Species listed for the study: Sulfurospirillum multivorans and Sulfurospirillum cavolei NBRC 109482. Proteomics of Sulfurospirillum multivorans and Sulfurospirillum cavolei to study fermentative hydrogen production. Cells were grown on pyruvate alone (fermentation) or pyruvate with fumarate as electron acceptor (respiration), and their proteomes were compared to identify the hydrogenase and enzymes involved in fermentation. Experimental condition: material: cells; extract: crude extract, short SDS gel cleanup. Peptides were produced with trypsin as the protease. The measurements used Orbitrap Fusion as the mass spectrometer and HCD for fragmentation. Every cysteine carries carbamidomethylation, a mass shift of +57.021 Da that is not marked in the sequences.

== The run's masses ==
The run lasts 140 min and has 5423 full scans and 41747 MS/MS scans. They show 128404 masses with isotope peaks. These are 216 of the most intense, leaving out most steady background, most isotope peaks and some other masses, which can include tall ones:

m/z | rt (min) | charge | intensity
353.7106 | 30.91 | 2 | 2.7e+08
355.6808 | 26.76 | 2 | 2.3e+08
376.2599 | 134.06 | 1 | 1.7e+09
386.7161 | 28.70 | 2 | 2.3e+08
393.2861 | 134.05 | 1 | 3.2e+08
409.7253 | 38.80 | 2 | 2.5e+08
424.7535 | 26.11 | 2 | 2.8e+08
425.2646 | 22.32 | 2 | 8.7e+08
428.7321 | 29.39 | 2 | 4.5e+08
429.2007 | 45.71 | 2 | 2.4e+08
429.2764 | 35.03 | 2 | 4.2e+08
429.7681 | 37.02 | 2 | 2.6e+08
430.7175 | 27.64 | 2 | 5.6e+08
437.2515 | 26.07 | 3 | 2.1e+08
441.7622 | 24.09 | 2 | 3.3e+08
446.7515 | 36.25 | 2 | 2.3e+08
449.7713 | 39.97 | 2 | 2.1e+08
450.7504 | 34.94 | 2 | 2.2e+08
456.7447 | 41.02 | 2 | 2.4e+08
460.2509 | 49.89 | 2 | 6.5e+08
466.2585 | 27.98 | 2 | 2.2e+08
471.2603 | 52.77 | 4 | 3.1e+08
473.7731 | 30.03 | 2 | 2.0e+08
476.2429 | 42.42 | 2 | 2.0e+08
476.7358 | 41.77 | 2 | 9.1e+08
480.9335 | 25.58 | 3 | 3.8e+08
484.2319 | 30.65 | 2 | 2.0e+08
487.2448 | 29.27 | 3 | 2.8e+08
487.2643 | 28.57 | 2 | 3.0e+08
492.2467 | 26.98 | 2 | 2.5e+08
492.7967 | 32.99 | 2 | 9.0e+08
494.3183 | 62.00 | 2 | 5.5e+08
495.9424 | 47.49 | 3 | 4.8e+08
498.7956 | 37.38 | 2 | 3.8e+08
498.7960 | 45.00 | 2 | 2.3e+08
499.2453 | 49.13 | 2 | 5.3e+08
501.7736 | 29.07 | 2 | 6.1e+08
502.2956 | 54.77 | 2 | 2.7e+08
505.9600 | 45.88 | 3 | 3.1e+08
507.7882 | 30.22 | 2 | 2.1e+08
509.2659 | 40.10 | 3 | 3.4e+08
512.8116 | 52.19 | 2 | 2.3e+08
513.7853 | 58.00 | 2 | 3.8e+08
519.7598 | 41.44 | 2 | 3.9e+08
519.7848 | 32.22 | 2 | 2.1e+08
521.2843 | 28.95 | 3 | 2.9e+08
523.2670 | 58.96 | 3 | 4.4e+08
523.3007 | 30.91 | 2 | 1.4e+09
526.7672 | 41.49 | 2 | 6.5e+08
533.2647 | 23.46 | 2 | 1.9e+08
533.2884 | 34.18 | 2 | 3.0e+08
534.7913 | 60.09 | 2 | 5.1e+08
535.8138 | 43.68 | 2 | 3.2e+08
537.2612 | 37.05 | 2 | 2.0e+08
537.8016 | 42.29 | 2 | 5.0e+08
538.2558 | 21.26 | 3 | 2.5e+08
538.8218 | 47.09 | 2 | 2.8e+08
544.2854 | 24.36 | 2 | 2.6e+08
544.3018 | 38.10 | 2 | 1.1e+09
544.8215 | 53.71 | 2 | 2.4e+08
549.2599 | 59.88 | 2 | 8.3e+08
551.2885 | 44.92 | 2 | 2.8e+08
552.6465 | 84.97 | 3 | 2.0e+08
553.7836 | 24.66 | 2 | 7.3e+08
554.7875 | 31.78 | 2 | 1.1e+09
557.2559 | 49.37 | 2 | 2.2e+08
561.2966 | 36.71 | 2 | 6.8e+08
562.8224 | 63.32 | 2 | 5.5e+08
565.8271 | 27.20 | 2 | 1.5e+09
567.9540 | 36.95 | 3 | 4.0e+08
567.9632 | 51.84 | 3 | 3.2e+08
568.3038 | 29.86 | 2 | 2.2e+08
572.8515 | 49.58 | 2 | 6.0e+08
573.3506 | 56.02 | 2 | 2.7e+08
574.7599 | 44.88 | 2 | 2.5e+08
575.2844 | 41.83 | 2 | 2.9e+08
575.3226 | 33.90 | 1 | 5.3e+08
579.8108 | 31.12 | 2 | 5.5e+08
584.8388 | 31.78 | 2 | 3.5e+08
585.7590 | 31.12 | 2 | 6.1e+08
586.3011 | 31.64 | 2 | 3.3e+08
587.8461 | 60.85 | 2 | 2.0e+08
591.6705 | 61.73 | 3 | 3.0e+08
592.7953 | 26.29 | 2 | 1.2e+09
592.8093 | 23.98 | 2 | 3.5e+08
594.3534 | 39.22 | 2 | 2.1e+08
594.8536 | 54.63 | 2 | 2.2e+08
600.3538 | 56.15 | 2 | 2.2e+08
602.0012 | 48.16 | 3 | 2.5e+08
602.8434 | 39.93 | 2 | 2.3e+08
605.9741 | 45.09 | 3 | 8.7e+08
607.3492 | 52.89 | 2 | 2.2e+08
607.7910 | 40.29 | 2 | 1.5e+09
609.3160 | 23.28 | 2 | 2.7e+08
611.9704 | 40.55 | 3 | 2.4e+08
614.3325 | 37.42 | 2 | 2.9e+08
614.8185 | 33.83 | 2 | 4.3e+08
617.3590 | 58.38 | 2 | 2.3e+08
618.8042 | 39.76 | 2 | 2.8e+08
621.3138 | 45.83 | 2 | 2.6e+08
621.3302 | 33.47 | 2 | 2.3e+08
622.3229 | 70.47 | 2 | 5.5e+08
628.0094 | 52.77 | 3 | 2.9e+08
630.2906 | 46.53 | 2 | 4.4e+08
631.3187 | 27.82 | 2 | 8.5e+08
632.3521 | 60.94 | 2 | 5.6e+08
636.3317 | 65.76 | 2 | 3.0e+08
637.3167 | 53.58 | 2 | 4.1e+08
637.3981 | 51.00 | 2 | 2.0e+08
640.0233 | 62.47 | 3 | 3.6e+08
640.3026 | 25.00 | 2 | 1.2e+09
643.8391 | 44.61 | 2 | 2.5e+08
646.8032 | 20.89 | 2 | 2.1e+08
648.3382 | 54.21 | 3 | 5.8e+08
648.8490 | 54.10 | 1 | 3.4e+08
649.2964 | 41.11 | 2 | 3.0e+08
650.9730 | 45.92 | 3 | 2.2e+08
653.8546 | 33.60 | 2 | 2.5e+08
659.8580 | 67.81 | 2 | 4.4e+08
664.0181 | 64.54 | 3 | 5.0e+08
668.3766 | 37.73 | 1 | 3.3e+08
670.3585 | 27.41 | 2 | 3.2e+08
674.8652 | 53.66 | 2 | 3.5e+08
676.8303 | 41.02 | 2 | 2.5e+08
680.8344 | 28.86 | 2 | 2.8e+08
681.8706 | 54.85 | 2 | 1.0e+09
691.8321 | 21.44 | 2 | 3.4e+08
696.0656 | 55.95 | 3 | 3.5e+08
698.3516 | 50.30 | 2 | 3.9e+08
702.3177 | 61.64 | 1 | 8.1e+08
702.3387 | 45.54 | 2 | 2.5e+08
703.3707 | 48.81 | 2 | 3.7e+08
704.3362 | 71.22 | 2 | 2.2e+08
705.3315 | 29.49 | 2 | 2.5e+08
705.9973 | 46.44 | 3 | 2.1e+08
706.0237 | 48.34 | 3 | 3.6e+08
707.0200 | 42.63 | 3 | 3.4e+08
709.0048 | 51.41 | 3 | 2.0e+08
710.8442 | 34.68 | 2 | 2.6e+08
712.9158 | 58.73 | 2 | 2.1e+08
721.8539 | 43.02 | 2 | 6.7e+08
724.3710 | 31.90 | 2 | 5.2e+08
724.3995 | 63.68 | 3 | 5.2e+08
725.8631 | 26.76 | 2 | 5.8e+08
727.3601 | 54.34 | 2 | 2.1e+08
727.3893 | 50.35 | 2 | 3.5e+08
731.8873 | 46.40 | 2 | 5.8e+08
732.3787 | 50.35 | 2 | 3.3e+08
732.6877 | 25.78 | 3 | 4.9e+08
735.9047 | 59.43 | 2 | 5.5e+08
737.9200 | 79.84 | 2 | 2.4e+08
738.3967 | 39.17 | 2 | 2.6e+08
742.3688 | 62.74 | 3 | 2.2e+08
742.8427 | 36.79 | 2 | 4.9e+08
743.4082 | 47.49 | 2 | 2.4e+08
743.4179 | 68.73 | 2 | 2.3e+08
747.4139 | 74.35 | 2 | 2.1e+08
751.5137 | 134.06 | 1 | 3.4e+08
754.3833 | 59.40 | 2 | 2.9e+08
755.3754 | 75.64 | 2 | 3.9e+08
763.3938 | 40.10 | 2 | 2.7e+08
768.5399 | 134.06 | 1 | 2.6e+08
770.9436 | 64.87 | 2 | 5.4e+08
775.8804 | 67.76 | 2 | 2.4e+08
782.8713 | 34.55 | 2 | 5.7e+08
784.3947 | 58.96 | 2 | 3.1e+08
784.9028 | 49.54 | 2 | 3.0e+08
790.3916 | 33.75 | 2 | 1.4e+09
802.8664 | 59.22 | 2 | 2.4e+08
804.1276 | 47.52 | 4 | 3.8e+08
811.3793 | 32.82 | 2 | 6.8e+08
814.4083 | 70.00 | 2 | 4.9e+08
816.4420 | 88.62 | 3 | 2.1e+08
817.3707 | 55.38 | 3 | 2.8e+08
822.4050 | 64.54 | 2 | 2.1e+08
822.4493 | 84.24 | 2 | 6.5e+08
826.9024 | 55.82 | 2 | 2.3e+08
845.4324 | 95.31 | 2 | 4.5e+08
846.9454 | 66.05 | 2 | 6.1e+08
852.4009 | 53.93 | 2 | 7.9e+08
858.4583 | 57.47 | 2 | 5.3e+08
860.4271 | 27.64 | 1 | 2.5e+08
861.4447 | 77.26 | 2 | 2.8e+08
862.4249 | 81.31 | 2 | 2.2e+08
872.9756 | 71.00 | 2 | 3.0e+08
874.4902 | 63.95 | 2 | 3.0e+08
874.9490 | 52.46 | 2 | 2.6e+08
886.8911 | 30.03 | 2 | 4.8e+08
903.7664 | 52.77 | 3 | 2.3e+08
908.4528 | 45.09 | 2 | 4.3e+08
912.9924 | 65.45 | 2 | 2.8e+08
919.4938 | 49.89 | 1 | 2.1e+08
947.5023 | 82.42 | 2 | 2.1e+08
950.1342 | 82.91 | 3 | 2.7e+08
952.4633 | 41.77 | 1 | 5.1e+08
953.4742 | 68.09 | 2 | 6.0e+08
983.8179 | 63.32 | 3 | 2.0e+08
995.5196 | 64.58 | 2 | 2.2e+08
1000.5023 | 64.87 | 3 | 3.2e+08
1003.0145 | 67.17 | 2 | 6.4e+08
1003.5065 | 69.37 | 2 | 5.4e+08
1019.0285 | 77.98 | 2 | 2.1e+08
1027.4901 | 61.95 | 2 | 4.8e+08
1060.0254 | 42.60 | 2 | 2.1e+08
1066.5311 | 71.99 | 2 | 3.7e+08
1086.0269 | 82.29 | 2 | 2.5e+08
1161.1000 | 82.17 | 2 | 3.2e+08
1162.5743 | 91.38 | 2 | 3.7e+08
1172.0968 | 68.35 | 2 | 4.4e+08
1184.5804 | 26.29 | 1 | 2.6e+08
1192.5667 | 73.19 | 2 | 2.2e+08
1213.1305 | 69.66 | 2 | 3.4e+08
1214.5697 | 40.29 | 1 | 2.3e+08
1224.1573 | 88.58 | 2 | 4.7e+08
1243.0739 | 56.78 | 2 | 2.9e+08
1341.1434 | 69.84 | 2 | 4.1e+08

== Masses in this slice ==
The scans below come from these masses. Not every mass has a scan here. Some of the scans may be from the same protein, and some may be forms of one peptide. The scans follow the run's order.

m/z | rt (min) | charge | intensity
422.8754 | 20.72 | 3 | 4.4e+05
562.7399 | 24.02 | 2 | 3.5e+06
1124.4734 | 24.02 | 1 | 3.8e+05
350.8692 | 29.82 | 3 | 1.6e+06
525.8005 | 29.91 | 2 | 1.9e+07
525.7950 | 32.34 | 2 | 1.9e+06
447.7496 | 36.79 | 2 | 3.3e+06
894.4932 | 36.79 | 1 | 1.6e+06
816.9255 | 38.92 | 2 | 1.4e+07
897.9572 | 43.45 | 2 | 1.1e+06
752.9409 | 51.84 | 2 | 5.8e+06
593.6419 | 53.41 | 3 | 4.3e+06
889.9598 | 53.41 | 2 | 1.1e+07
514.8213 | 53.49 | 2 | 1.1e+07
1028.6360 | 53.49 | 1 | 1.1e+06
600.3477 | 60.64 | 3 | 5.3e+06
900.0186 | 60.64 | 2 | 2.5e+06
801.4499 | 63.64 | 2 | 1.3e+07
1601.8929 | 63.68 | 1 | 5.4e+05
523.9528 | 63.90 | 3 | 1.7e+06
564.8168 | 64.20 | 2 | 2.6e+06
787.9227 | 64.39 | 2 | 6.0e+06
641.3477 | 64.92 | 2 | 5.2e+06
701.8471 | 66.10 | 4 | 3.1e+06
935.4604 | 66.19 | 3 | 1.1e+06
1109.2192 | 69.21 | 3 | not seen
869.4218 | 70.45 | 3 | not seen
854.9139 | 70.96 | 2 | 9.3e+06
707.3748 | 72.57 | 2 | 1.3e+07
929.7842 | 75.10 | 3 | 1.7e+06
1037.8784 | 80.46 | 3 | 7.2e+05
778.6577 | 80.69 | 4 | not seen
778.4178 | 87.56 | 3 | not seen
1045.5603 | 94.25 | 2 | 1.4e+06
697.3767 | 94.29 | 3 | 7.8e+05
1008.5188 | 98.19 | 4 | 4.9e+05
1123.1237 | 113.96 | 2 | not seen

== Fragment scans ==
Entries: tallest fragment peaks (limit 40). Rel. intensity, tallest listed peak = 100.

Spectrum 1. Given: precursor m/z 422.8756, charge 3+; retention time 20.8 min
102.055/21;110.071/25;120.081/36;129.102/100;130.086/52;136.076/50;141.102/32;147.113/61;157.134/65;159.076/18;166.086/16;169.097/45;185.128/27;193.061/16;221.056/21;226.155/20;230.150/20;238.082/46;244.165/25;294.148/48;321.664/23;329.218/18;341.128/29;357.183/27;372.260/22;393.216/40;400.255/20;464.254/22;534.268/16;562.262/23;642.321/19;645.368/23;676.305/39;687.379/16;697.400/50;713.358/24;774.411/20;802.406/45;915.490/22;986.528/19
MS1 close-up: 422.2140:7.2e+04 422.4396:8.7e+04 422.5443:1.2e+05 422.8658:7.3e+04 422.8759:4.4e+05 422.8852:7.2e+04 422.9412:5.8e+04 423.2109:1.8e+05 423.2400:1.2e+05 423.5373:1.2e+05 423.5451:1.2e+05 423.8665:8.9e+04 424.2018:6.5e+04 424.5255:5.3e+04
Ions assigned: 147.113 (y1); 645.368 (y5); 774.411 (y6); 129.102 (y1-H2O); 130.086 (y1-NH3); 102.055 (imm. E); 136.076 (imm. Y)
Best hit: AQEYENIRDK selected as M+1
Est. probability: 75%

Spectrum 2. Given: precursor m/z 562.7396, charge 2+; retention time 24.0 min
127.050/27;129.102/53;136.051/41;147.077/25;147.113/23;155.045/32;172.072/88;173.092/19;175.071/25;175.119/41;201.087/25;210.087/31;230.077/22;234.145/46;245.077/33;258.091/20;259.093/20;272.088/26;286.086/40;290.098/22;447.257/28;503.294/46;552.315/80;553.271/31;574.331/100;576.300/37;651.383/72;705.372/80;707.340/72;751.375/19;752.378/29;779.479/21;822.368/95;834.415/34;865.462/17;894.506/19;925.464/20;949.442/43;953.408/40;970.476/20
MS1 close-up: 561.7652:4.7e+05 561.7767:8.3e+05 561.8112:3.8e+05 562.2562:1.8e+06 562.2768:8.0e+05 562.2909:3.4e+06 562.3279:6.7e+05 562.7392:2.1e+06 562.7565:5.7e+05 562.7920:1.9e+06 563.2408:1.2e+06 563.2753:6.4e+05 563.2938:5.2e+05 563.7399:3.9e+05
Ions assigned: 147.113 (y1); 234.145 (y2); 447.257 (y4); 576.300 (y5); 707.340 (y6); 822.368 (y7); 953.408 (y8); 172.072 (b2); 129.102 (y1-H2O); 155.045 (b2-NH3); 286.086 (b3-NH3)
Best hit: GNMDMENVSK
Est. probability: 99%
Likely co-fragmented peptide: SSDEMATNIR (2+), giving 175.071 (b2); 175.119 (y1); 290.098 (b3); 503.294 (y4); 574.331 (y5); 705.372 (y6); 834.415 (y7); 949.442 (y8)

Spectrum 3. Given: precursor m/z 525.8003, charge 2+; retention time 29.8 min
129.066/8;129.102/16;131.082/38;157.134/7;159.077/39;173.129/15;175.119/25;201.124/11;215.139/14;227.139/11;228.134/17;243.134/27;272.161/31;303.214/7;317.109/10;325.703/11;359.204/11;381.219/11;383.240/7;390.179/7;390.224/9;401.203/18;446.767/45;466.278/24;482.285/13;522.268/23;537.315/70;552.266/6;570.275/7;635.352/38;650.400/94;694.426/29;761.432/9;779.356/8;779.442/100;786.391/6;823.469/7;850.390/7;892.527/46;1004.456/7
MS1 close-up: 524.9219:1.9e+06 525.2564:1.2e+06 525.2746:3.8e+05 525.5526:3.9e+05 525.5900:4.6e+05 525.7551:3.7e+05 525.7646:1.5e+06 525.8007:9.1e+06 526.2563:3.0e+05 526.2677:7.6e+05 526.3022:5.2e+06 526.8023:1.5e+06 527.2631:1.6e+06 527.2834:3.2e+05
Ions assigned: 175.119 (y1); 303.214 (y2); 466.278 (y3); 537.315 (y4); 650.400 (y5); 325.703 (y5 2+); 779.442 (y6); 390.224 (y6 2+); 892.527 (y7); 446.767 (y7 2+); 482.285 (y8 2+); 159.077 (b2); 272.161 (b3); 401.203 (b4); 761.432 (y6-H2O); 381.219 (y6-H2O 2+); 131.082 (a2); 215.139 (internal LE-CO); 243.134 (internal LE)
Best hit: SALELAYKR
Est. probability: 99%
Likely co-fragmented peptide: SDNVLYPSR (2+), giving 317.109 (b3); 359.204 (y3); 522.268 (y4); 635.352 (y5)

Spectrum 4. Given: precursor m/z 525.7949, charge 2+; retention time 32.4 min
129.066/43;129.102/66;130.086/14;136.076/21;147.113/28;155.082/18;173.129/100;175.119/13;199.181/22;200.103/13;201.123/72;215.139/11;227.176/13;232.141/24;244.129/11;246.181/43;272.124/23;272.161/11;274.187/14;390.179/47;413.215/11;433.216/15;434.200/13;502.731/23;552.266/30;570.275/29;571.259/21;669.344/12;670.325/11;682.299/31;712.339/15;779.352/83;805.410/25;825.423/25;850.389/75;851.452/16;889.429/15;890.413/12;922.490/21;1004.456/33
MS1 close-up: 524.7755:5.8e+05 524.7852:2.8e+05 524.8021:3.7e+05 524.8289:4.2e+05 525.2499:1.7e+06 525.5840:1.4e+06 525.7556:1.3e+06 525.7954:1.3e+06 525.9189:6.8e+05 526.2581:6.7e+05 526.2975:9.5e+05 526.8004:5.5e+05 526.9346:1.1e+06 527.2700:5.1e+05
Ions assigned: 147.113 (y1); 246.181 (y2); 851.452 (y7); 922.490 (y8); 805.410 (b7); 129.102 (y1-H2O); 130.086 (y1-NH3); 136.076 (imm. Y)
Best hit: KAYDVLDVK
Est. probability: 99%

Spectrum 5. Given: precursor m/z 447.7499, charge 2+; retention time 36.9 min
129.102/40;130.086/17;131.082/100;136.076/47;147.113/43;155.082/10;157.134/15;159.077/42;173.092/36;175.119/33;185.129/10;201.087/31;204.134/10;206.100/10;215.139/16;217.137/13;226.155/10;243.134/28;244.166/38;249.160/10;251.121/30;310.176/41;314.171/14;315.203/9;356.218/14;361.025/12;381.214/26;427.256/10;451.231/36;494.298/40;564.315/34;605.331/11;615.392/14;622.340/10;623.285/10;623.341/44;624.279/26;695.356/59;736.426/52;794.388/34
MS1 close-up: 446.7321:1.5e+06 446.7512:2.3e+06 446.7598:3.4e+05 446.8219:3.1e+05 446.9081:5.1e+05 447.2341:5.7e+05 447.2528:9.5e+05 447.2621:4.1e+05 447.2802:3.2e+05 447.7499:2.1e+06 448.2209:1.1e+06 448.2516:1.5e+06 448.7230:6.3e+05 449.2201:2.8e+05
Compared with scan 3, this peptide measures about 156.10 Da lighter. Shared peaks include scan 3's b2. Moved by the same mass: that scan's y2 to 147.113 (y1 here), y3 to 310.176 (y2 here), y4 to 381.214 (y3 here), y5 to 494.298 (y4 here), y6 to 623.341 (y5 here).
Ions assigned: 147.113 (y1); 310.176 (y2); 381.214 (y3); 494.298 (y4); 623.341 (y5); 736.426 (y6); 159.077 (b2); 129.102 (y1-H2O); 130.086 (y1-NH3); 605.331 (y5-H2O); 131.082 (a2); 244.166 (a3); 157.134 (internal AL-CO); 185.129 (internal AL); 215.139 (internal LE-CO); 243.134 (internal LE); 314.171 (internal ALE); 356.218 (internal LEL); 427.256 (internal ALEL); 136.076 (imm. Y)
Best hit: SALELAYK
Est. probability: 99%

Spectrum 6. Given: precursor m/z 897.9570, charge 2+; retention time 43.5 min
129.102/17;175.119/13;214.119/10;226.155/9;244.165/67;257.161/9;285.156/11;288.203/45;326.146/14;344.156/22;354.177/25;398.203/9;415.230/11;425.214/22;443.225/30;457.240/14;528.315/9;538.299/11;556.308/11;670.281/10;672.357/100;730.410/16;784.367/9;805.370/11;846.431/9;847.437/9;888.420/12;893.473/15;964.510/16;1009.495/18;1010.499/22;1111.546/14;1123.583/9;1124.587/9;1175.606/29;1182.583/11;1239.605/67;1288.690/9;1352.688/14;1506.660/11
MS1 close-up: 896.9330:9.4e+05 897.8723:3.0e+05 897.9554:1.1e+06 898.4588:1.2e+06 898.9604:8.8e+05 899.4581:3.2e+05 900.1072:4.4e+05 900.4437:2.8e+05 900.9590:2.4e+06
Ions assigned: 244.165 (y2); 730.410 (y7); 893.473 (y8); 964.510 (y9); 1111.546 (y10); 1182.583 (y11); 1239.605 (y12); 1352.688 (y13); 214.119 (b3); 285.156 (b4); 443.225 (b6); 556.308 (b7); 226.155 (y2-H2O); 1175.606 (y12-CH4SO); 1288.690 (y13-CH4SO); 354.177 (b5-H2O); 425.214 (b6-H2O); 538.299 (b7-H2O); 129.102 (a2); 257.161 (a4); 415.230 (a6); 528.315 (a7)
Best hit: VGGASAIGAM[Oxidation]AYGTQSIPK
Est. probability: 99%

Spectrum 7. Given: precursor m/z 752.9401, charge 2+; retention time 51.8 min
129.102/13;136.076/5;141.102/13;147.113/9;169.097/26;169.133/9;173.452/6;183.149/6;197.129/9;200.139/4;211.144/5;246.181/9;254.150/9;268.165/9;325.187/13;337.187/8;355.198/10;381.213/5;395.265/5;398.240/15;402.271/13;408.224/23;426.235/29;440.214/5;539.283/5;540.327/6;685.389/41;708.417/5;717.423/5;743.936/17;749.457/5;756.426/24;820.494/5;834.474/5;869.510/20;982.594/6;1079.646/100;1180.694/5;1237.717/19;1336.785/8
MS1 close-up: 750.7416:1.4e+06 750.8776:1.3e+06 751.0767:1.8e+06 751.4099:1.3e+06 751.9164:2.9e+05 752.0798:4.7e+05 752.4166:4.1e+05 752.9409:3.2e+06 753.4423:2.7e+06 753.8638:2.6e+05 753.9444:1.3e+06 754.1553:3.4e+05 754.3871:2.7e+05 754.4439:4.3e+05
Ions assigned: 147.113 (y1); 246.181 (y2); 402.271 (y4); 685.389 (y7); 756.426 (y8); 869.510 (y9); 982.594 (y10); 1079.646 (y11); 540.327 (y11 2+); 1180.694 (y12); 1237.717 (y13); 1336.785 (y14); 717.423 (y15 2+); 169.097 (b2); 268.165 (b3); 325.187 (b4); 426.235 (b5); 749.457 (b8); 820.494 (b9); 129.102 (y1-H2O); 708.417 (y15-H2O 2+); 408.224 (b5-H2O); 141.102 (a2); 398.240 (a5); 743.936 (precursor-H2O 2+); 169.133 (internal PV-CO); 183.149 (internal PI-CO); 197.129 (internal PV); 211.144 (internal PI); 254.150 (internal PVG); 355.198 (internal PVGT); 395.265 (internal PILA); 440.214 (internal PADGV); 539.283 (internal PADGVV)
Best hit: APVGTPILAPADGVVK
Est. probability: 99%

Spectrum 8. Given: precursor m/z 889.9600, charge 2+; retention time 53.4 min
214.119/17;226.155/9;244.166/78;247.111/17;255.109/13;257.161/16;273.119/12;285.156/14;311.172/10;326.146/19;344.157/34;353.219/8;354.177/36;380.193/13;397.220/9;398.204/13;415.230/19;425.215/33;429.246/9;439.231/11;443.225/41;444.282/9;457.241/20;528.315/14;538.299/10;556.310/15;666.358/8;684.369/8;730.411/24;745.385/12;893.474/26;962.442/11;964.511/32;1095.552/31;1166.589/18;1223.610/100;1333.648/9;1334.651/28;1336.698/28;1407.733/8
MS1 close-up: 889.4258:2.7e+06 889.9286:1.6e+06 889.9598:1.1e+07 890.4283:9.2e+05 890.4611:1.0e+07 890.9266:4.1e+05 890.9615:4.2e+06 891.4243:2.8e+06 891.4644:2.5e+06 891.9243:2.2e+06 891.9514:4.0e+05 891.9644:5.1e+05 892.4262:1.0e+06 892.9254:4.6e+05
Against scan 6, this peptide measures about 15.99 Da lighter. The peaks in common include that scan's b3, b4, b6, b7, y2, y7, y8 and y9. Moved by the same mass: that scan's y10 to 1095.552, y11 to 1166.589, y12 to 1223.610, y13 to 1336.698.
Ions assigned: 244.166 (y2); 444.282 (y4); 730.411 (y7); 893.474 (y8); 964.511 (y9); 1095.552 (y10); 1166.589 (y11); 1223.610 (y12); 1336.698 (y13); 1407.733 (y14); 214.119 (b3); 285.156 (b4); 443.225 (b6); 556.310 (b7); 684.369 (b9); 226.155 (y2-H2O); 354.177 (b5-H2O); 425.215 (b6-H2O); 538.299 (b7-H2O); 666.358 (b9-H2O); 257.161 (a4); 415.230 (a6); 528.315 (a7); 273.119 (internal GGAS)
Best hit: VGGASAIGAMAYGTQSIPK
Est. probability: 99%

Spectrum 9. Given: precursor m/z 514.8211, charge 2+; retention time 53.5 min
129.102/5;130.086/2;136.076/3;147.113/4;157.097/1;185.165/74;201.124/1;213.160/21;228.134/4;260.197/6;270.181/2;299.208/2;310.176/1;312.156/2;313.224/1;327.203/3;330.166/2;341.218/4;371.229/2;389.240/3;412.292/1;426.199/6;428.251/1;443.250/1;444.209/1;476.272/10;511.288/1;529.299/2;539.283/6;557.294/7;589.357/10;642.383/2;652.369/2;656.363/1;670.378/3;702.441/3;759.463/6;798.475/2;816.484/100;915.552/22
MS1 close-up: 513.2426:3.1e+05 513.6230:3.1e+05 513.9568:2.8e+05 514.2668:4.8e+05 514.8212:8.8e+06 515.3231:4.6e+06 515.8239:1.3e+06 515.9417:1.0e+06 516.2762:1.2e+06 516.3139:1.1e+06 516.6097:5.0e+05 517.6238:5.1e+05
Ions assigned: 147.113 (y1); 260.197 (y2); 389.240 (y3); 476.272 (y4); 589.357 (y5); 702.441 (y6); 759.463 (y7); 816.484 (y8); 915.552 (y9); 213.160 (b2); 270.181 (b3); 327.203 (b4); 129.102 (y1-H2O); 130.086 (y1-NH3); 371.229 (y3-H2O); 798.475 (y8-H2O); 185.165 (a2); 299.208 (a4); 157.097 (internal VG); 201.124 (internal LS); 228.134 (internal GGI); 312.156 (internal LSE-H2O); 330.166 (internal LSE); 341.218 (internal GGIL); 443.250 (internal ILSE)
Best hit: IVGGILSEIK
Est. probability: 99%

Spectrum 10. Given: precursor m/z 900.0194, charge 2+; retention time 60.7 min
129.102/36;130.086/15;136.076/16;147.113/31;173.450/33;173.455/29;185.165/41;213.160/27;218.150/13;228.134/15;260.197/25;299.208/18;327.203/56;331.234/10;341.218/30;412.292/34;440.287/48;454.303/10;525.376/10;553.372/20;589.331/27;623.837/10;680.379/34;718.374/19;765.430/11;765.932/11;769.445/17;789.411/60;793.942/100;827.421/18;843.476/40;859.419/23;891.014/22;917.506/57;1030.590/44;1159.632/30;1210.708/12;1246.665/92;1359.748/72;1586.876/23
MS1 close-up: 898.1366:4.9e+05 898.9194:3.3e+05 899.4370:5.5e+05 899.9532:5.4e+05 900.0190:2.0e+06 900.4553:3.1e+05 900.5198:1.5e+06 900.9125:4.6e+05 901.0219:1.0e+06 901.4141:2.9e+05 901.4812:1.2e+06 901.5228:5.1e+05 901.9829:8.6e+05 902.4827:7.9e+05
Against scan 9, the neutral mass is about 770.40 Da heavier. The peaks in common include that scan's b2, b4, y1 and y2. Moved by the same mass: that scan's y3 to 1159.632 (y11 here), y4 to 1246.665 (y12 here), y5 to 1359.748 (y13 here), y8 to 1586.876 (y16 here).
Ions assigned: 147.113 (y1); 260.197 (y2); 331.234 (y3); 589.331 (y6); 718.374 (y7); 789.411 (y8); 917.506 (y9); 1030.590 (y10); 1159.632 (y11); 1246.665 (y12); 623.837 (y12 2+); 1359.748 (y13); 680.379 (y13 2+); 765.430 (y15 2+); 1586.876 (y16); 793.942 (y16 2+); 843.476 (y17 2+); 213.160 (b2); 327.203 (b4); 440.287 (b5); 553.372 (b6); 769.445 (b8); 1210.708 (b12); 129.102 (y1-H2O); 130.086 (y1-NH3); 185.165 (a2); 299.208 (a4); 412.292 (a5); 525.376 (a6); 891.014 (precursor-H2O 2+); 228.134 (internal GGI); 341.218 (internal GGIL); 765.932 (y15 2+ isotope)
Best hit: IVGGILSEIKAEGNSALK
Est. probability: 99%

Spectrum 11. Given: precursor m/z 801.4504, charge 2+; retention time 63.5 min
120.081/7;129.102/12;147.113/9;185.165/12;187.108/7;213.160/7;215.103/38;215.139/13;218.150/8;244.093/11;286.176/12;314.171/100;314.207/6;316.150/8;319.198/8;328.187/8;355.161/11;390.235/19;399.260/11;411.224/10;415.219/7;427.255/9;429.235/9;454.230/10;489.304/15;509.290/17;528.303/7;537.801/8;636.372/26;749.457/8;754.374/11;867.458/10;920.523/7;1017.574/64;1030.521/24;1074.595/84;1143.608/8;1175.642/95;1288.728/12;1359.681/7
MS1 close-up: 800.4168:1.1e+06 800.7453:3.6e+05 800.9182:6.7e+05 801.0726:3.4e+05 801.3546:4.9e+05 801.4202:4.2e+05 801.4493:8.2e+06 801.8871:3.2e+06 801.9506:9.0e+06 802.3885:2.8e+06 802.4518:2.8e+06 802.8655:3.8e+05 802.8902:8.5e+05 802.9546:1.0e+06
Ions assigned: 147.113 (y1); 218.150 (y2); 319.198 (y3); 390.235 (y4); 489.304 (y5); 636.372 (y6); 749.457 (y7); 920.523 (y9); 1017.574 (y10); 509.290 (y10 2+); 1074.595 (y11); 537.801 (y11 2+); 1175.642 (y12); 1288.728 (y13); 215.103 (b2); 314.171 (b3); 427.255 (b4); 528.303 (b5); 129.102 (y1-H2O); 187.108 (a2); 286.176 (a3); 399.260 (a4); 185.165 (internal VI-CO); 213.160 (internal VI); 215.139 (internal IT); 314.207 (internal VIT); 328.187 (internal DVI); 429.235 (internal DVIT); 120.081 (imm. F)
Best hit: VDVITGPGNIFVATAK
Est. probability: 99%

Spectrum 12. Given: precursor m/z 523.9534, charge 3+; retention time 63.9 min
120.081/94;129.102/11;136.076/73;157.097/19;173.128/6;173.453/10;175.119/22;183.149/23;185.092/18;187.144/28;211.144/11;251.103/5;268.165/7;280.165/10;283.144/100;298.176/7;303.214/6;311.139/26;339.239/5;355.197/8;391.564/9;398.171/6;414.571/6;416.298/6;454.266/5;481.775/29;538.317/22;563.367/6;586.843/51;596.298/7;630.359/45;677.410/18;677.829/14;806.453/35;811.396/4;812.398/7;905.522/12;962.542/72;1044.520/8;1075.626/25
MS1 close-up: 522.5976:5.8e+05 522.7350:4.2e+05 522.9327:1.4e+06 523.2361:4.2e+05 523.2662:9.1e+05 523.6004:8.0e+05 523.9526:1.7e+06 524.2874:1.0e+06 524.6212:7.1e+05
Ions assigned: 175.119 (y1); 303.214 (y2); 416.298 (y3); 563.367 (y4); 677.410 (y5); 806.453 (y6); 905.522 (y7); 962.542 (y8); 481.775 (y8 2+); 1075.626 (y9); 538.317 (y9 2+); 586.843 (y10 2+); 391.564 (y10 3+); 630.359 (y11 2+); 311.139 (b2); 398.171 (b3); 283.144 (a2); 129.102 (internal GV-CO); 157.097 (internal GV); 183.149 (internal PL-CO); 185.092 (internal SP); 211.144 (internal PL); 251.103 (internal YS); 268.165 (internal PLG); 280.165 (internal SPL-H2O); 298.176 (internal SPL); 355.197 (internal SPLG); 120.081 (imm. F); 136.076 (imm. Y)
Best hit: FYSPLGVENFLKR
Est. probability: 99%

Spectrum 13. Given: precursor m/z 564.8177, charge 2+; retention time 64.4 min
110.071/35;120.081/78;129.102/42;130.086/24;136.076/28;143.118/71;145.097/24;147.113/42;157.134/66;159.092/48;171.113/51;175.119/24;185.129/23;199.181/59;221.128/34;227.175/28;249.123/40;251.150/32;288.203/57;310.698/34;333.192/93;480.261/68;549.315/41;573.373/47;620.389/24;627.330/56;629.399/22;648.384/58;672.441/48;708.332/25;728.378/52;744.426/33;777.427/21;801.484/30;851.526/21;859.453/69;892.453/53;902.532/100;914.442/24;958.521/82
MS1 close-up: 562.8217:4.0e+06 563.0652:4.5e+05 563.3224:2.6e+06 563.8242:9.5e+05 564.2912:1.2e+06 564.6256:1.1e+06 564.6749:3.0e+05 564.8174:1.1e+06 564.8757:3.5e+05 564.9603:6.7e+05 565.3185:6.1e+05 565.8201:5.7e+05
Ions assigned: 175.119 (y1); 288.203 (y2); 629.399 (y5); 744.426 (y6); 859.453 (y7); 958.521 (y8); 171.113 (b2); 143.118 (a2)
Best hit: AVVDDLLDIR
Est. probability: 99%
Likely co-fragmented peptide: LLTEVATLLR (2+), giving 227.175 (b2); 573.373 (y5); 672.441 (y6); 801.484 (y7); 902.532 (y8)

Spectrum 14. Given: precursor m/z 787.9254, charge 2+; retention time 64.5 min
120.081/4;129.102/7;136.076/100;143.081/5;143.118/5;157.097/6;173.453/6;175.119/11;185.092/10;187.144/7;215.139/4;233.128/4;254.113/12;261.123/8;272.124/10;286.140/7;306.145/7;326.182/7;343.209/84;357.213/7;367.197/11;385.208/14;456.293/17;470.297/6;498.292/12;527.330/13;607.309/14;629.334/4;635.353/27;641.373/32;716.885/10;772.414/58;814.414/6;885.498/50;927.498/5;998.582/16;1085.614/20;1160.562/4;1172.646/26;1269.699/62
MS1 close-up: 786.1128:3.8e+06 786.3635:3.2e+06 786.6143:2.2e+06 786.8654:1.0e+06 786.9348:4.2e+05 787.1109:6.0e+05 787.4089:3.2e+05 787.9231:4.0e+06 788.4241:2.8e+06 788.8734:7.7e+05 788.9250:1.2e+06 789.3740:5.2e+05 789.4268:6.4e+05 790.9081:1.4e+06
Ions assigned: 175.119 (y1); 343.209 (y3); 456.293 (y4); 527.330 (y5); 641.373 (y6); 772.414 (y7); 885.498 (y8); 998.582 (y9); 1085.614 (y10); 1172.646 (y11); 1269.699 (y12); 635.353 (y12 2+); 716.885 (y13 2+); 143.081 (b2); 306.145 (b3); 326.182 (y3-NH3); 157.097 (internal PS-CO); 185.092 (internal PS); 233.128 (internal YP-CO); 254.113 (internal PSS-H2O); 261.123 (internal YP); 272.124 (internal PSS); 385.208 (internal PSSL); 498.292 (internal PSSLL); 629.334 (internal PSSLLM); 136.076 (imm. Y)
Best hit: AAYPSSLLMNAIPAR
Est. probability: 99%

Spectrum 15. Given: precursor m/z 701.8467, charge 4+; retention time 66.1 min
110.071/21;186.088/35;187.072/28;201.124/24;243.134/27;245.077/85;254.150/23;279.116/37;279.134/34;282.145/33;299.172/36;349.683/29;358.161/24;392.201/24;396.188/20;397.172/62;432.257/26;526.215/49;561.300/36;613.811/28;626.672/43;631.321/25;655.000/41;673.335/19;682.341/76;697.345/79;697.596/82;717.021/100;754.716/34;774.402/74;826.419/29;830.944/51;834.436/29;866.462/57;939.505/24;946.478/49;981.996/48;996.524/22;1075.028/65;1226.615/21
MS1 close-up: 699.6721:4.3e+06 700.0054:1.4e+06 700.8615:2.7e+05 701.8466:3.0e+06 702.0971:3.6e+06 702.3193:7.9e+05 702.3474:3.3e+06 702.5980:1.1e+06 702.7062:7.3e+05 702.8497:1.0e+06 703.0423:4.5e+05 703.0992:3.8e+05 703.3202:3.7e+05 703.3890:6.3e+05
Ions assigned: 432.257 (y4); 561.300 (y5); 349.683 (y6 2+); 826.419 (y8); 939.505 (y9); 996.524 (y10); 1226.615 (y12); 613.811 (y12 2+); 682.341 (y13 2+); 774.402 (y15 2+); 830.944 (y16 2+); 866.462 (y17 2+); 946.478 (y18 2+); 631.321 (y18 3+); 981.996 (y19 2+); 655.000 (y19 3+); 1075.028 (y21 2+); 717.021 (y21 3+); 754.716 (y22 3+); 186.088 (b2); 299.172 (b3); 673.335 (y13-H2O 2+); 282.145 (b3-NH3); 396.188 (b4-H2O); 397.172 (b4-NH3); 526.215 (b5-NH3); 697.345 (precursor-H2O 4+); 697.596 (precursor-NH3 4+); 187.072 (internal GE); 243.134 (internal EI); 245.077 (internal DE); 358.161 (internal IDE); 110.071 (imm. H)
Best hit: QGIDEIGEACALLAHTEGLGAHEASVR
Est. probability: 99%

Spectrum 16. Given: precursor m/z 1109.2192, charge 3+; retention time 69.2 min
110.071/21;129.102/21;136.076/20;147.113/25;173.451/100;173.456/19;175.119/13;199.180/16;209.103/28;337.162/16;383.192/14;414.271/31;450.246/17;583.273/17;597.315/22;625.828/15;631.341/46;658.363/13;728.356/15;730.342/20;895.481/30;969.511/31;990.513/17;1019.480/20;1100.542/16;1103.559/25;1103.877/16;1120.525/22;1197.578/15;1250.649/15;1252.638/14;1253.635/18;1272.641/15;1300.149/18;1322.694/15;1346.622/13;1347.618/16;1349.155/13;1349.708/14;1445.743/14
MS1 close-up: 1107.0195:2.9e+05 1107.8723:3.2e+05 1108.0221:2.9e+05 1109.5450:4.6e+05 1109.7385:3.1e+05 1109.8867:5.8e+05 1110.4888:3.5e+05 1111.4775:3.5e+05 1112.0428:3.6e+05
Ions assigned: 147.113 (y1); 631.341 (y7); 1250.649 (y13); 625.828 (y13 2+); 990.513 (y20 2+); 1103.559 (y22 2+); 209.103 (b2); 337.162 (b4); 450.246 (b5); 597.315 (b6); 728.356 (b7); 1019.480 (b10); 1120.525 (b11); 1346.622 (b13); 129.102 (y1-H2O); 383.192 (internal PIGD); 110.071 (imm. H); 136.076 (imm. Y); 1347.618 (b13 isotope)
Best hit: HAGAIFMGAYTPEPIGDYIAGPNHTLPTGGTAK
Est. probability: 90%

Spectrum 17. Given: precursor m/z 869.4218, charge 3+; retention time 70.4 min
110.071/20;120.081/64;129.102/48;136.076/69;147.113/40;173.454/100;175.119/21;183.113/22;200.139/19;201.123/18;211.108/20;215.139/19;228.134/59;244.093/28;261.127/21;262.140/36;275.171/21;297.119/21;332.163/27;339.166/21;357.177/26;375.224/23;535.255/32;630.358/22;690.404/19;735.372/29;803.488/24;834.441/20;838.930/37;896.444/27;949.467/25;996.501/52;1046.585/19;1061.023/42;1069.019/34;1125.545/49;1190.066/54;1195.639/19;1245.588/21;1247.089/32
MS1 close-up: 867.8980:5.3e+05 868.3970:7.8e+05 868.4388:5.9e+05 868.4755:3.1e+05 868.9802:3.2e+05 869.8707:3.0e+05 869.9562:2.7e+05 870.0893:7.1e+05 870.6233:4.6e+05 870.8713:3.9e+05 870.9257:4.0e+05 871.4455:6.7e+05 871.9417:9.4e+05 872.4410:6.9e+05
Ions assigned: 147.113 (y1); 275.171 (y2); 535.255 (y4); 735.372 (y6); 834.441 (y7); 949.467 (y8); 838.930 (y14 2+); 896.444 (y15 2+); 996.501 (y17 2+); 1061.023 (y18 2+); 1125.545 (y19 2+); 1190.066 (y20 2+); 1247.089 (y21 2+); 228.134 (b2); 357.177 (b3); 129.102 (y1-H2O); 211.108 (b2-NH3); 339.166 (b3-H2O); 200.139 (a2); 183.113 (internal SL-H2O); 201.123 (internal SL); 244.093 (internal NE); 332.163 (internal TVM)
Best hit: INEEESLDSRLEEIDVTVMEQK
Est. probability: 99%

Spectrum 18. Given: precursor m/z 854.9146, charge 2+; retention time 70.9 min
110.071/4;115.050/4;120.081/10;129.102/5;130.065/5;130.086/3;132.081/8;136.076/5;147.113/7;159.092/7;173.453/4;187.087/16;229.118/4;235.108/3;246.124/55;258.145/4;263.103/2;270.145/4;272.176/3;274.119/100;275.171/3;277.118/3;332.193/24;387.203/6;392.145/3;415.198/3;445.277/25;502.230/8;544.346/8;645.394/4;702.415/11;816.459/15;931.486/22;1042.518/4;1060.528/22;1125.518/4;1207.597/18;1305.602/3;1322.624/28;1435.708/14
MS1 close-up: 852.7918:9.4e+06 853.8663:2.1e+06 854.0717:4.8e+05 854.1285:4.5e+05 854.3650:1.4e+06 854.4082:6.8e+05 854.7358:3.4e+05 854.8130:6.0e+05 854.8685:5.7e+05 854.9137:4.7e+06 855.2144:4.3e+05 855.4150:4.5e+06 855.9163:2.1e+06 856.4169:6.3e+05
Ions assigned: 147.113 (y1); 275.171 (y2); 332.193 (y3); 445.277 (y4); 544.346 (y5); 645.394 (y6); 702.415 (y7); 816.459 (y8); 931.486 (y9); 1060.528 (y10); 1207.597 (y11); 1322.624 (y12); 1435.708 (y13); 274.119 (b2); 387.203 (b3); 502.230 (b4); 129.102 (y1-H2O); 130.086 (y1-NH3); 258.145 (y2-NH3); 1042.518 (y10-H2O); 1305.602 (y12-NH3); 246.124 (a2); 229.118 (internal LD); 235.108 (internal DF-CO); 263.103 (internal DF); 277.118 (internal FE); 392.145 (internal DFE); 415.198 (internal WLD); 120.081 (imm. F); 159.092 (imm. W)
Best hit: SWLDFEDNGTVLGQK
Est. probability: 99%

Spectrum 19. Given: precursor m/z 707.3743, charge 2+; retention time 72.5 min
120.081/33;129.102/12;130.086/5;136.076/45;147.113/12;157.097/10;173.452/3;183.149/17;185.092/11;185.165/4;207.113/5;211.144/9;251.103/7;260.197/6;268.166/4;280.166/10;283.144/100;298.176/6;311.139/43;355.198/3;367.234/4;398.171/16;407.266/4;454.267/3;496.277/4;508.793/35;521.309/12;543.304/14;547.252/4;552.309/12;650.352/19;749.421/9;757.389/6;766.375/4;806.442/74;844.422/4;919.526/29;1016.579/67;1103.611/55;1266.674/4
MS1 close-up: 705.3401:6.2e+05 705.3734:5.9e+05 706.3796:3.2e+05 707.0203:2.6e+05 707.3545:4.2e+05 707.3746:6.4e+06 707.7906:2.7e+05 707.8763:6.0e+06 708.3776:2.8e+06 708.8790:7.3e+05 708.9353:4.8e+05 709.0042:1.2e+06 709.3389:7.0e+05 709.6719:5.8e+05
Against scan 12, this peptide measures about 156.10 Da lighter. Recurring here: scan 12's b2 and b3. Shifted by that mass: scan 12's y2 to 147.113 (y1 here), y3 to 260.197 (y2 here), y4 to 407.266 (y3 here), y5 to 521.309 (y4 here), y6 to 650.352 (y5 here).
Ions assigned: 147.113 (y1); 260.197 (y2); 407.266 (y3); 521.309 (y4); 650.352 (y5); 749.421 (y6); 806.442 (y7); 919.526 (y8); 1016.579 (y9); 508.793 (y9 2+); 1103.611 (y10); 552.309 (y10 2+); 1266.674 (y11); 311.139 (b2); 398.171 (b3); 129.102 (y1-H2O); 130.086 (y1-NH3); 543.304 (y10-H2O 2+); 283.144 (a2); 157.097 (internal GV); 183.149 (internal PL-CO); 185.092 (internal SP); 211.144 (internal PL); 251.103 (internal YS); 268.166 (internal PLG); 280.166 (internal SPL-H2O); 298.176 (internal SPL); 355.198 (internal SPLG); 367.234 (internal PLGV); 496.277 (internal PLGVE); 120.081 (imm. F); 136.076 (imm. Y)
Best hit: FYSPLGVENFLK
Est. probability: 99%

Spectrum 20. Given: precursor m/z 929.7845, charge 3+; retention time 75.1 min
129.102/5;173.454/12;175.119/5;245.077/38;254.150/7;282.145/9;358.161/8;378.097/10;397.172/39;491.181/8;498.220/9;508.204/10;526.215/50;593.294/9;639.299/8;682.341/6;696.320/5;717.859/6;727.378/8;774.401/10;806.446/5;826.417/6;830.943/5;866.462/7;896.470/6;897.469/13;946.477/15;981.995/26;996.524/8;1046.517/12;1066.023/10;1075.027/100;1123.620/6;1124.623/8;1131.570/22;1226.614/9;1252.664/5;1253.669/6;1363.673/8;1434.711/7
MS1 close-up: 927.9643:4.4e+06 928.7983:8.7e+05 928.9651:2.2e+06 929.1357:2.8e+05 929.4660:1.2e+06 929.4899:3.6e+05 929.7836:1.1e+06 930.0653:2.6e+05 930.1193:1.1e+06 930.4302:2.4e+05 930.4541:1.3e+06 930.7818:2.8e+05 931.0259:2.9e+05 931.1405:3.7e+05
Against scan 15, this peptide measures about 17.03 Da lighter. Shared peaks include scan 15's y12, y13 2+, y15 2+, y16 2+, y17 2+, y18 2+, y19 2+ and y21 2+. Shifted by that mass: scan 15's b3 to 282.145.
Ions assigned: 175.119 (y1); 826.417 (y8); 996.524 (y10); 1226.614 (y12); 1363.673 (y13); 682.341 (y13 2+); 1434.711 (y14); 717.859 (y14 2+); 774.401 (y15 2+); 830.943 (y16 2+); 866.462 (y17 2+); 946.477 (y18 2+); 981.995 (y19 2+); 1046.517 (y20 2+); 1075.027 (y21 2+); 1131.570 (y22 2+); 282.145 (b3); 397.172 (b4); 526.215 (b5); 639.299 (b6); 696.320 (b7); 1066.023 (y21-H2O 2+); 508.204 (b5-H2O); 254.150 (a3); 498.220 (a5); 245.077 (internal DE); 358.161 (internal IDE)
Best hit: [Gln->pyro-Glu]-QGIDEIGEACALLAHTEGLGAHEASVR
Est. probability: 99%

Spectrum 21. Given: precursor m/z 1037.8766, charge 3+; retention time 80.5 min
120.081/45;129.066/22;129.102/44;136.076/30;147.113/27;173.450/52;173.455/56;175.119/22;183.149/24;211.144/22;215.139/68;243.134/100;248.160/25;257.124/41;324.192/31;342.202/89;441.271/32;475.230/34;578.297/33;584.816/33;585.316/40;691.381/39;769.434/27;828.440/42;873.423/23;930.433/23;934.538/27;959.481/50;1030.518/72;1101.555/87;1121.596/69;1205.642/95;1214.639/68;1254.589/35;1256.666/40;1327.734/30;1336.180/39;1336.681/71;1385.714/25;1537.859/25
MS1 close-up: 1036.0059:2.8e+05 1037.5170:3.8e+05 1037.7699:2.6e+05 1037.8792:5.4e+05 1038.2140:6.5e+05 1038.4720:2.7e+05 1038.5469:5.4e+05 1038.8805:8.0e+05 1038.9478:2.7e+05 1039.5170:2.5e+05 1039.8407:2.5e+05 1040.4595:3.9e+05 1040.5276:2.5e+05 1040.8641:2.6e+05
Ions assigned: 147.113 (y1); 248.160 (y2); 578.297 (y5); 691.381 (y6); 828.440 (y7); 959.481 (y8); 1030.518 (y9); 1101.555 (y10); 1214.639 (y11); 1327.734 (y12); 1537.859 (y14); 769.434 (y14 2+); 1121.596 (y20 2+); 1205.642 (y22 2+); 1336.180 (y24 2+); 1385.714 (y25 2+); 243.134 (b2); 342.202 (b3); 441.271 (b4); 129.102 (y1-H2O); 324.192 (b3-H2O); 215.139 (a2); 183.149 (internal PL-CO); 211.144 (internal PL); 1336.681 (y24 2+ isotope)
Best hit: EIVVCTPAPHNELNPLLLAAMHLCGITK
Est. probability: 99%

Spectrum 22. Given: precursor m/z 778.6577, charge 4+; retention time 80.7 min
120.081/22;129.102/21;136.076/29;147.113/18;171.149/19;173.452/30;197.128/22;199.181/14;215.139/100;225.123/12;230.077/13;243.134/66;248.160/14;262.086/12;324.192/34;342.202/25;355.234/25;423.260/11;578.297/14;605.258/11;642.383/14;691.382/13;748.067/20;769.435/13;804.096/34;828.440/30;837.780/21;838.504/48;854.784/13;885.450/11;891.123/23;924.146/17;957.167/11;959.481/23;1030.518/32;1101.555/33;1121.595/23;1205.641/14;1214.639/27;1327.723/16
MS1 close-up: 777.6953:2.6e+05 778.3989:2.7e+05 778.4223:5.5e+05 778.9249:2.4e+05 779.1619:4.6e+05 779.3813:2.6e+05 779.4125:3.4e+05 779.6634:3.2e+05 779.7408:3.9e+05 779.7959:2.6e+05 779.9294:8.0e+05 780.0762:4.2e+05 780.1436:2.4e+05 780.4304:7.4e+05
The same neutral mass as scan 21, in a different charge state and at about the same time. Shared peaks include scan 21's y8, y9, y10, y11, y12, y14 2+, y20 2+ and y22 2+.
Ions assigned: 147.113 (y1); 248.160 (y2); 578.297 (y5); 691.382 (y6); 828.440 (y7); 959.481 (y8); 1030.518 (y9); 1101.555 (y10); 1214.639 (y11); 1327.723 (y12); 769.435 (y14 2+); 1121.595 (y20 2+); 748.067 (y20 3+); 1205.641 (y22 2+); 804.096 (y22 3+); 837.780 (y23 3+); 891.123 (y24 3+); 924.146 (y25 3+); 957.167 (y26 3+); 243.134 (b2); 342.202 (b3); 129.102 (y1-H2O); 225.123 (b2-H2O); 324.192 (b3-H2O); 423.260 (b4-H2O); 215.139 (a2); 262.086 (internal CT)
Best hit: EIVVCTPAPHNELNPLLLAAMHLCGITK
Est. probability: 99%

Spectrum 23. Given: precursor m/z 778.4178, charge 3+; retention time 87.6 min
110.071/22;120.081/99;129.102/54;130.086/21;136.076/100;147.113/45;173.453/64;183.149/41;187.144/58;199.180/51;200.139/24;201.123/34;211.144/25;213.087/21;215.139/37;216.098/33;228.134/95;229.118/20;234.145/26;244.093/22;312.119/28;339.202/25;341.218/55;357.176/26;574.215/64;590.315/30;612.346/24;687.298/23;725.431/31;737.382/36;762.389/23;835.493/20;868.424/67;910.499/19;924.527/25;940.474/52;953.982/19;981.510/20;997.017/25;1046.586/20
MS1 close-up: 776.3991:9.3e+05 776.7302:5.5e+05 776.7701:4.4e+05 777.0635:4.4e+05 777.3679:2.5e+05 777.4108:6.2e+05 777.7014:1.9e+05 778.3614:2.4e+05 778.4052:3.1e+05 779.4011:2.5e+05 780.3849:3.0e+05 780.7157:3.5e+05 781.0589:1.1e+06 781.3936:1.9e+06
Ions assigned: 147.113 (y1); 1046.586 (y10); 762.389 (y14 2+); 940.474 (y17 2+); 997.017 (y18 2+); 228.134 (b2); 341.218 (b3); 129.102 (y1-H2O); 130.086 (y1-NH3); 200.139 (a2); 357.176 (internal INE); 120.081 (imm. F)
Best hit: INLINEITNDFGSIQSALKDK
Est. probability: 90%

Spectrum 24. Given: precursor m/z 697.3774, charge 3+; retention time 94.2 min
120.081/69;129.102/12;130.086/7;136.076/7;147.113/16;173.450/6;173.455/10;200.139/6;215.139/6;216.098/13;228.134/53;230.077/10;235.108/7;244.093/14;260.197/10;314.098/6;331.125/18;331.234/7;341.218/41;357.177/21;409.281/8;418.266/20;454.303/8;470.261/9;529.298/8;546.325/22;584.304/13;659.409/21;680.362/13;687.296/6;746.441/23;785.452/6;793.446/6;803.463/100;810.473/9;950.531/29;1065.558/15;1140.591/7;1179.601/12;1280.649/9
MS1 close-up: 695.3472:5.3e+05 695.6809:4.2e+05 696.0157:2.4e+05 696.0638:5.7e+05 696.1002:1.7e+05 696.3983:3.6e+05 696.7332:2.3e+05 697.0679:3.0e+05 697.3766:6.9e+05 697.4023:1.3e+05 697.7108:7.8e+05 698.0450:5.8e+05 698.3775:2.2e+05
Against scan 23, this peptide measures about 243.12 Da lighter. The peaks in common include scan 23's b2, b3 and y1. Shifted by that mass: scan 23's y10 to 803.463 (y8 here).
Ions assigned: 147.113 (y1); 260.197 (y2); 331.234 (y3); 418.266 (y4); 546.325 (y5); 659.409 (y6); 746.441 (y7); 803.463 (y8); 950.531 (y9); 1065.558 (y10); 1179.601 (y11); 1280.649 (y12); 228.134 (b2); 341.218 (b3); 454.303 (b4); 810.473 (b7); 1140.591 (b10); 129.102 (y1-H2O); 130.086 (y1-NH3); 529.298 (y5-NH3); 785.452 (y8-H2O); 680.362 (b6-NH3); 793.446 (b7-NH3); 200.139 (a2); 215.139 (internal IT); 216.098 (internal TN); 230.077 (internal ND); 244.093 (internal NE); 331.125 (internal TND); 357.177 (internal INE); 470.261 (internal LINE); 120.081 (imm. F)
Best hit: INLINEITNDFGSIQSALK
Est. probability: 99%

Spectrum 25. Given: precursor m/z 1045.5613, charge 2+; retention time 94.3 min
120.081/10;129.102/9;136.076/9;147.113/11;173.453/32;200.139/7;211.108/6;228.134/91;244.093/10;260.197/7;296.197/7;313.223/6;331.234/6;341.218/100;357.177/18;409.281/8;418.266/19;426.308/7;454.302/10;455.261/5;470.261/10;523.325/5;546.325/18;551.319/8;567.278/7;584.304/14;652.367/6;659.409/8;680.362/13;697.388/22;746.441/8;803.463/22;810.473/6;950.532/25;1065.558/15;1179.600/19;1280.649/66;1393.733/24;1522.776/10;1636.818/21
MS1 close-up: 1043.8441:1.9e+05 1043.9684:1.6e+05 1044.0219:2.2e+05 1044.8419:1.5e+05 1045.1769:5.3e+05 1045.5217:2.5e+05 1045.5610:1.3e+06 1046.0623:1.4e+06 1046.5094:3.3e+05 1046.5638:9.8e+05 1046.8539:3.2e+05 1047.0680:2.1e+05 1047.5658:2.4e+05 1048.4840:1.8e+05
The same neutral mass as scan 24, at another charge and at about the same time. The peaks in common include that scan's y5, y6, y7, y8, y9, y10, y11 and y12.
Ions assigned: 147.113 (y1); 260.197 (y2); 331.234 (y3); 418.266 (y4); 546.325 (y5); 659.409 (y6); 746.441 (y7); 803.463 (y8); 950.532 (y9); 1065.558 (y10); 1179.600 (y11); 1280.649 (y12); 1393.733 (y13); 1522.776 (y14); 1636.818 (y15); 228.134 (b2); 341.218 (b3); 454.302 (b4); 697.388 (b6); 810.473 (b7); 129.102 (y1-H2O); 211.108 (b2-NH3); 551.319 (b5-NH3); 680.362 (b6-NH3); 200.139 (a2); 313.223 (a3); 426.308 (a4); 244.093 (internal NE); 357.177 (internal INE); 455.261 (internal NLIN); 470.261 (internal LINE); 120.081 (imm. F)
Best hit: INLINEITNDFGSIQSALK
Est. probability: 99%

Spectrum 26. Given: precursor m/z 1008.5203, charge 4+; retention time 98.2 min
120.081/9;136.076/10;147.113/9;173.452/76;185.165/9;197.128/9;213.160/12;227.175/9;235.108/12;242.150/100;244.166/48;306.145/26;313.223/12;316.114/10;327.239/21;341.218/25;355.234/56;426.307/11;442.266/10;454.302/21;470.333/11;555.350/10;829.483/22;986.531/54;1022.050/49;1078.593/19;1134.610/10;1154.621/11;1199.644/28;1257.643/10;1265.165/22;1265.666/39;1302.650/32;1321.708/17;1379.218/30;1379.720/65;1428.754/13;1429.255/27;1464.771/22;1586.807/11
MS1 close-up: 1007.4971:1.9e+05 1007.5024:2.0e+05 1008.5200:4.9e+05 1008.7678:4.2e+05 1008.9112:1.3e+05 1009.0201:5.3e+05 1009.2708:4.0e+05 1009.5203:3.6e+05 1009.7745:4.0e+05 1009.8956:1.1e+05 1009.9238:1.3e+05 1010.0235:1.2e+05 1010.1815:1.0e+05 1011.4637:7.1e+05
Ions assigned: 147.113 (y1); 244.166 (y2); 470.333 (y4); 829.483 (y7); 1154.621 (y10); 986.531 (y17 2+); 1022.050 (y18 2+); 1078.593 (y19 2+); 1199.644 (y21 2+); 1265.165 (y22 2+); 1321.708 (y23 2+); 1379.218 (y24 2+); 1428.754 (y25 2+); 242.150 (b3); 355.234 (b4); 454.302 (b5); 555.350 (b6); 327.239 (a4); 426.307 (a5); 185.165 (internal IV-CO); 213.160 (internal IV); 227.175 (internal II); 316.114 (internal DEA); 120.081 (imm. F); 1265.666 (y22 2+ isotope); 1379.720 (y24 2+ isotope); 1429.255 (y25 2+ isotope)
Best hit: GAIIVTSSMDEAVDLMNQIAPEHLEIVTSHPFDLLPK
Est. probability: 90%

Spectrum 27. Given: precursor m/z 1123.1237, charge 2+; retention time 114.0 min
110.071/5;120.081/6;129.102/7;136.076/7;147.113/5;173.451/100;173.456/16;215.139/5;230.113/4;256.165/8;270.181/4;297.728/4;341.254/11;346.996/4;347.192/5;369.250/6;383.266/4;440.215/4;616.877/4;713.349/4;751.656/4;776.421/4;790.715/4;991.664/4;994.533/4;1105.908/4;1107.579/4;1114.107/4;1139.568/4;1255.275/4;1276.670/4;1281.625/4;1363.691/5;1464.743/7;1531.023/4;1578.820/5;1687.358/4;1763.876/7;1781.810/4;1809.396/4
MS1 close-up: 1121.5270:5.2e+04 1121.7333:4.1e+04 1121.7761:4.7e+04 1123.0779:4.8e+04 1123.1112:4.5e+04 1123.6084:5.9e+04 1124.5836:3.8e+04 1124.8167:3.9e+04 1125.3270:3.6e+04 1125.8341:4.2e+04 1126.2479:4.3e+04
Ions assigned: no assignments
Best hit: unknown

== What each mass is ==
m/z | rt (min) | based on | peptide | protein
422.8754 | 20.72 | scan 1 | AQEYENIRDK selected as M+1 (uncertain) | Zinc metallopeptidase (A0AA86AML0), if the peptide is right
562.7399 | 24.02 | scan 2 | GNMDMENVSK | hisD
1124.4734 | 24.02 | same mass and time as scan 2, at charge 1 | GNMDMENVSK | hisD
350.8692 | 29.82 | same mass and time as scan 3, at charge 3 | SALELAYKR | hisD
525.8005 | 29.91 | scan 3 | SALELAYKR | hisD
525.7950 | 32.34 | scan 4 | KAYDVLDVK | hisD
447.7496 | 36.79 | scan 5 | SALELAYK | hisD
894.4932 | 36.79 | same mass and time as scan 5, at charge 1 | SALELAYK | hisD
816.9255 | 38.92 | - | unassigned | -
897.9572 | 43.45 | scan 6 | VGGASAIGAM[Oxidation]AYGTQSIPK | hisD
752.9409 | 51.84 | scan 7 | APVGTPILAPADGVVK | Zinc metallopeptidase (A0AA86AML0)
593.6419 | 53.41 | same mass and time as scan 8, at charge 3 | VGGASAIGAMAYGTQSIPK | hisD
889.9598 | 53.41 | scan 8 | VGGASAIGAMAYGTQSIPK | hisD
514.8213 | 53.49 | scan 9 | IVGGILSEIK | hisD
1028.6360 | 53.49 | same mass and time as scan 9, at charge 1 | IVGGILSEIK | hisD
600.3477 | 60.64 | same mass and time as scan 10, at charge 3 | IVGGILSEIKAEGNSALK | hisD
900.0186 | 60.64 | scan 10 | IVGGILSEIKAEGNSALK | hisD
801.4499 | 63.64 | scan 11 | VDVITGPGNIFVATAK | hisD
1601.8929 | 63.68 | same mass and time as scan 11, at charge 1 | VDVITGPGNIFVATAK | hisD
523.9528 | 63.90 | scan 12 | FYSPLGVENFLKR | hisD
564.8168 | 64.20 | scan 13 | AVVDDLLDIR | DUF86 domain-containing protein (A0AA86DZZ7)
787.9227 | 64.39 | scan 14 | AAYPSSLLMNAIPAR | hisD
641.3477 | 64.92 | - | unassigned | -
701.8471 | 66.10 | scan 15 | QGIDEIGEACALLAHTEGLGAHEASVR | hisD
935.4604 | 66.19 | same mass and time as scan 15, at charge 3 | QGIDEIGEACALLAHTEGLGAHEASVR | hisD
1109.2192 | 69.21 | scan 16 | HAGAIFMGAYTPEPIGDYIAGPNHTLPTGGTAK | hisD
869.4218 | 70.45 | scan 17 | INEEESLDSRLEEIDVTVMEQK | Zinc metallopeptidase (A0AA86AML0)
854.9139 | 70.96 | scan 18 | SWLDFEDNGTVLGQK | hisD
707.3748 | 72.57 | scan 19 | FYSPLGVENFLK | hisD
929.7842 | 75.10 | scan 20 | [Gln->pyro-Glu]-QGIDEIGEACALLAHTEGLGAHEASVR | hisD
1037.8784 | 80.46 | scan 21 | EIVVCTPAPHNELNPLLLAAMHLCGITK | hisD
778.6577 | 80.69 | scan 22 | EIVVCTPAPHNELNPLLLAAMHLCGITK | hisD
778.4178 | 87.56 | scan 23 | INLINEITNDFGSIQSALKDK | DUF86 domain-containing protein (A0AA86DZZ7)
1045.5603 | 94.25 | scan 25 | INLINEITNDFGSIQSALK | DUF86 domain-containing protein (A0AA86DZZ7)
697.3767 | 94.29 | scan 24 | INLINEITNDFGSIQSALK | DUF86 domain-containing protein (A0AA86DZZ7)
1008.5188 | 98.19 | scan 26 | GAIIVTSSMDEAVDLMNQIAPEHLEIVTSHPFDLLPK | hisD
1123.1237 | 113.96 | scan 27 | unassigned | -

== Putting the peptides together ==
- Scans 2, 3, 4, 5, 6, 8, 9, 10, 11, 12, 14, 15, 16, 18, 19, 20, 21, 22 and 26: 16 peptides of Histidinol dehydrogenase (hisD, A0AA86DYF8). These scans cover residues 22-49, 75-83, 86-94, 106-120, 136-150, 156-183, 187-221, 306-342, 345-390 and 399-425 of its 431 residues.
- Scans 7 and 17: 2 peptides of Zinc metallopeptidase (SMUL_2253, A0AA86AML0). These scans cover residues 106-127 and 169-184 of its 299 residues. Scan 1 may belong here too.
- Scans 13, 23, 24 and 25: 3 peptides of DUF86 domain-containing protein (SMUL_2121, A0AA86DZZ7). These scans cover residues 17-37 and 110-119 of its 124 residues.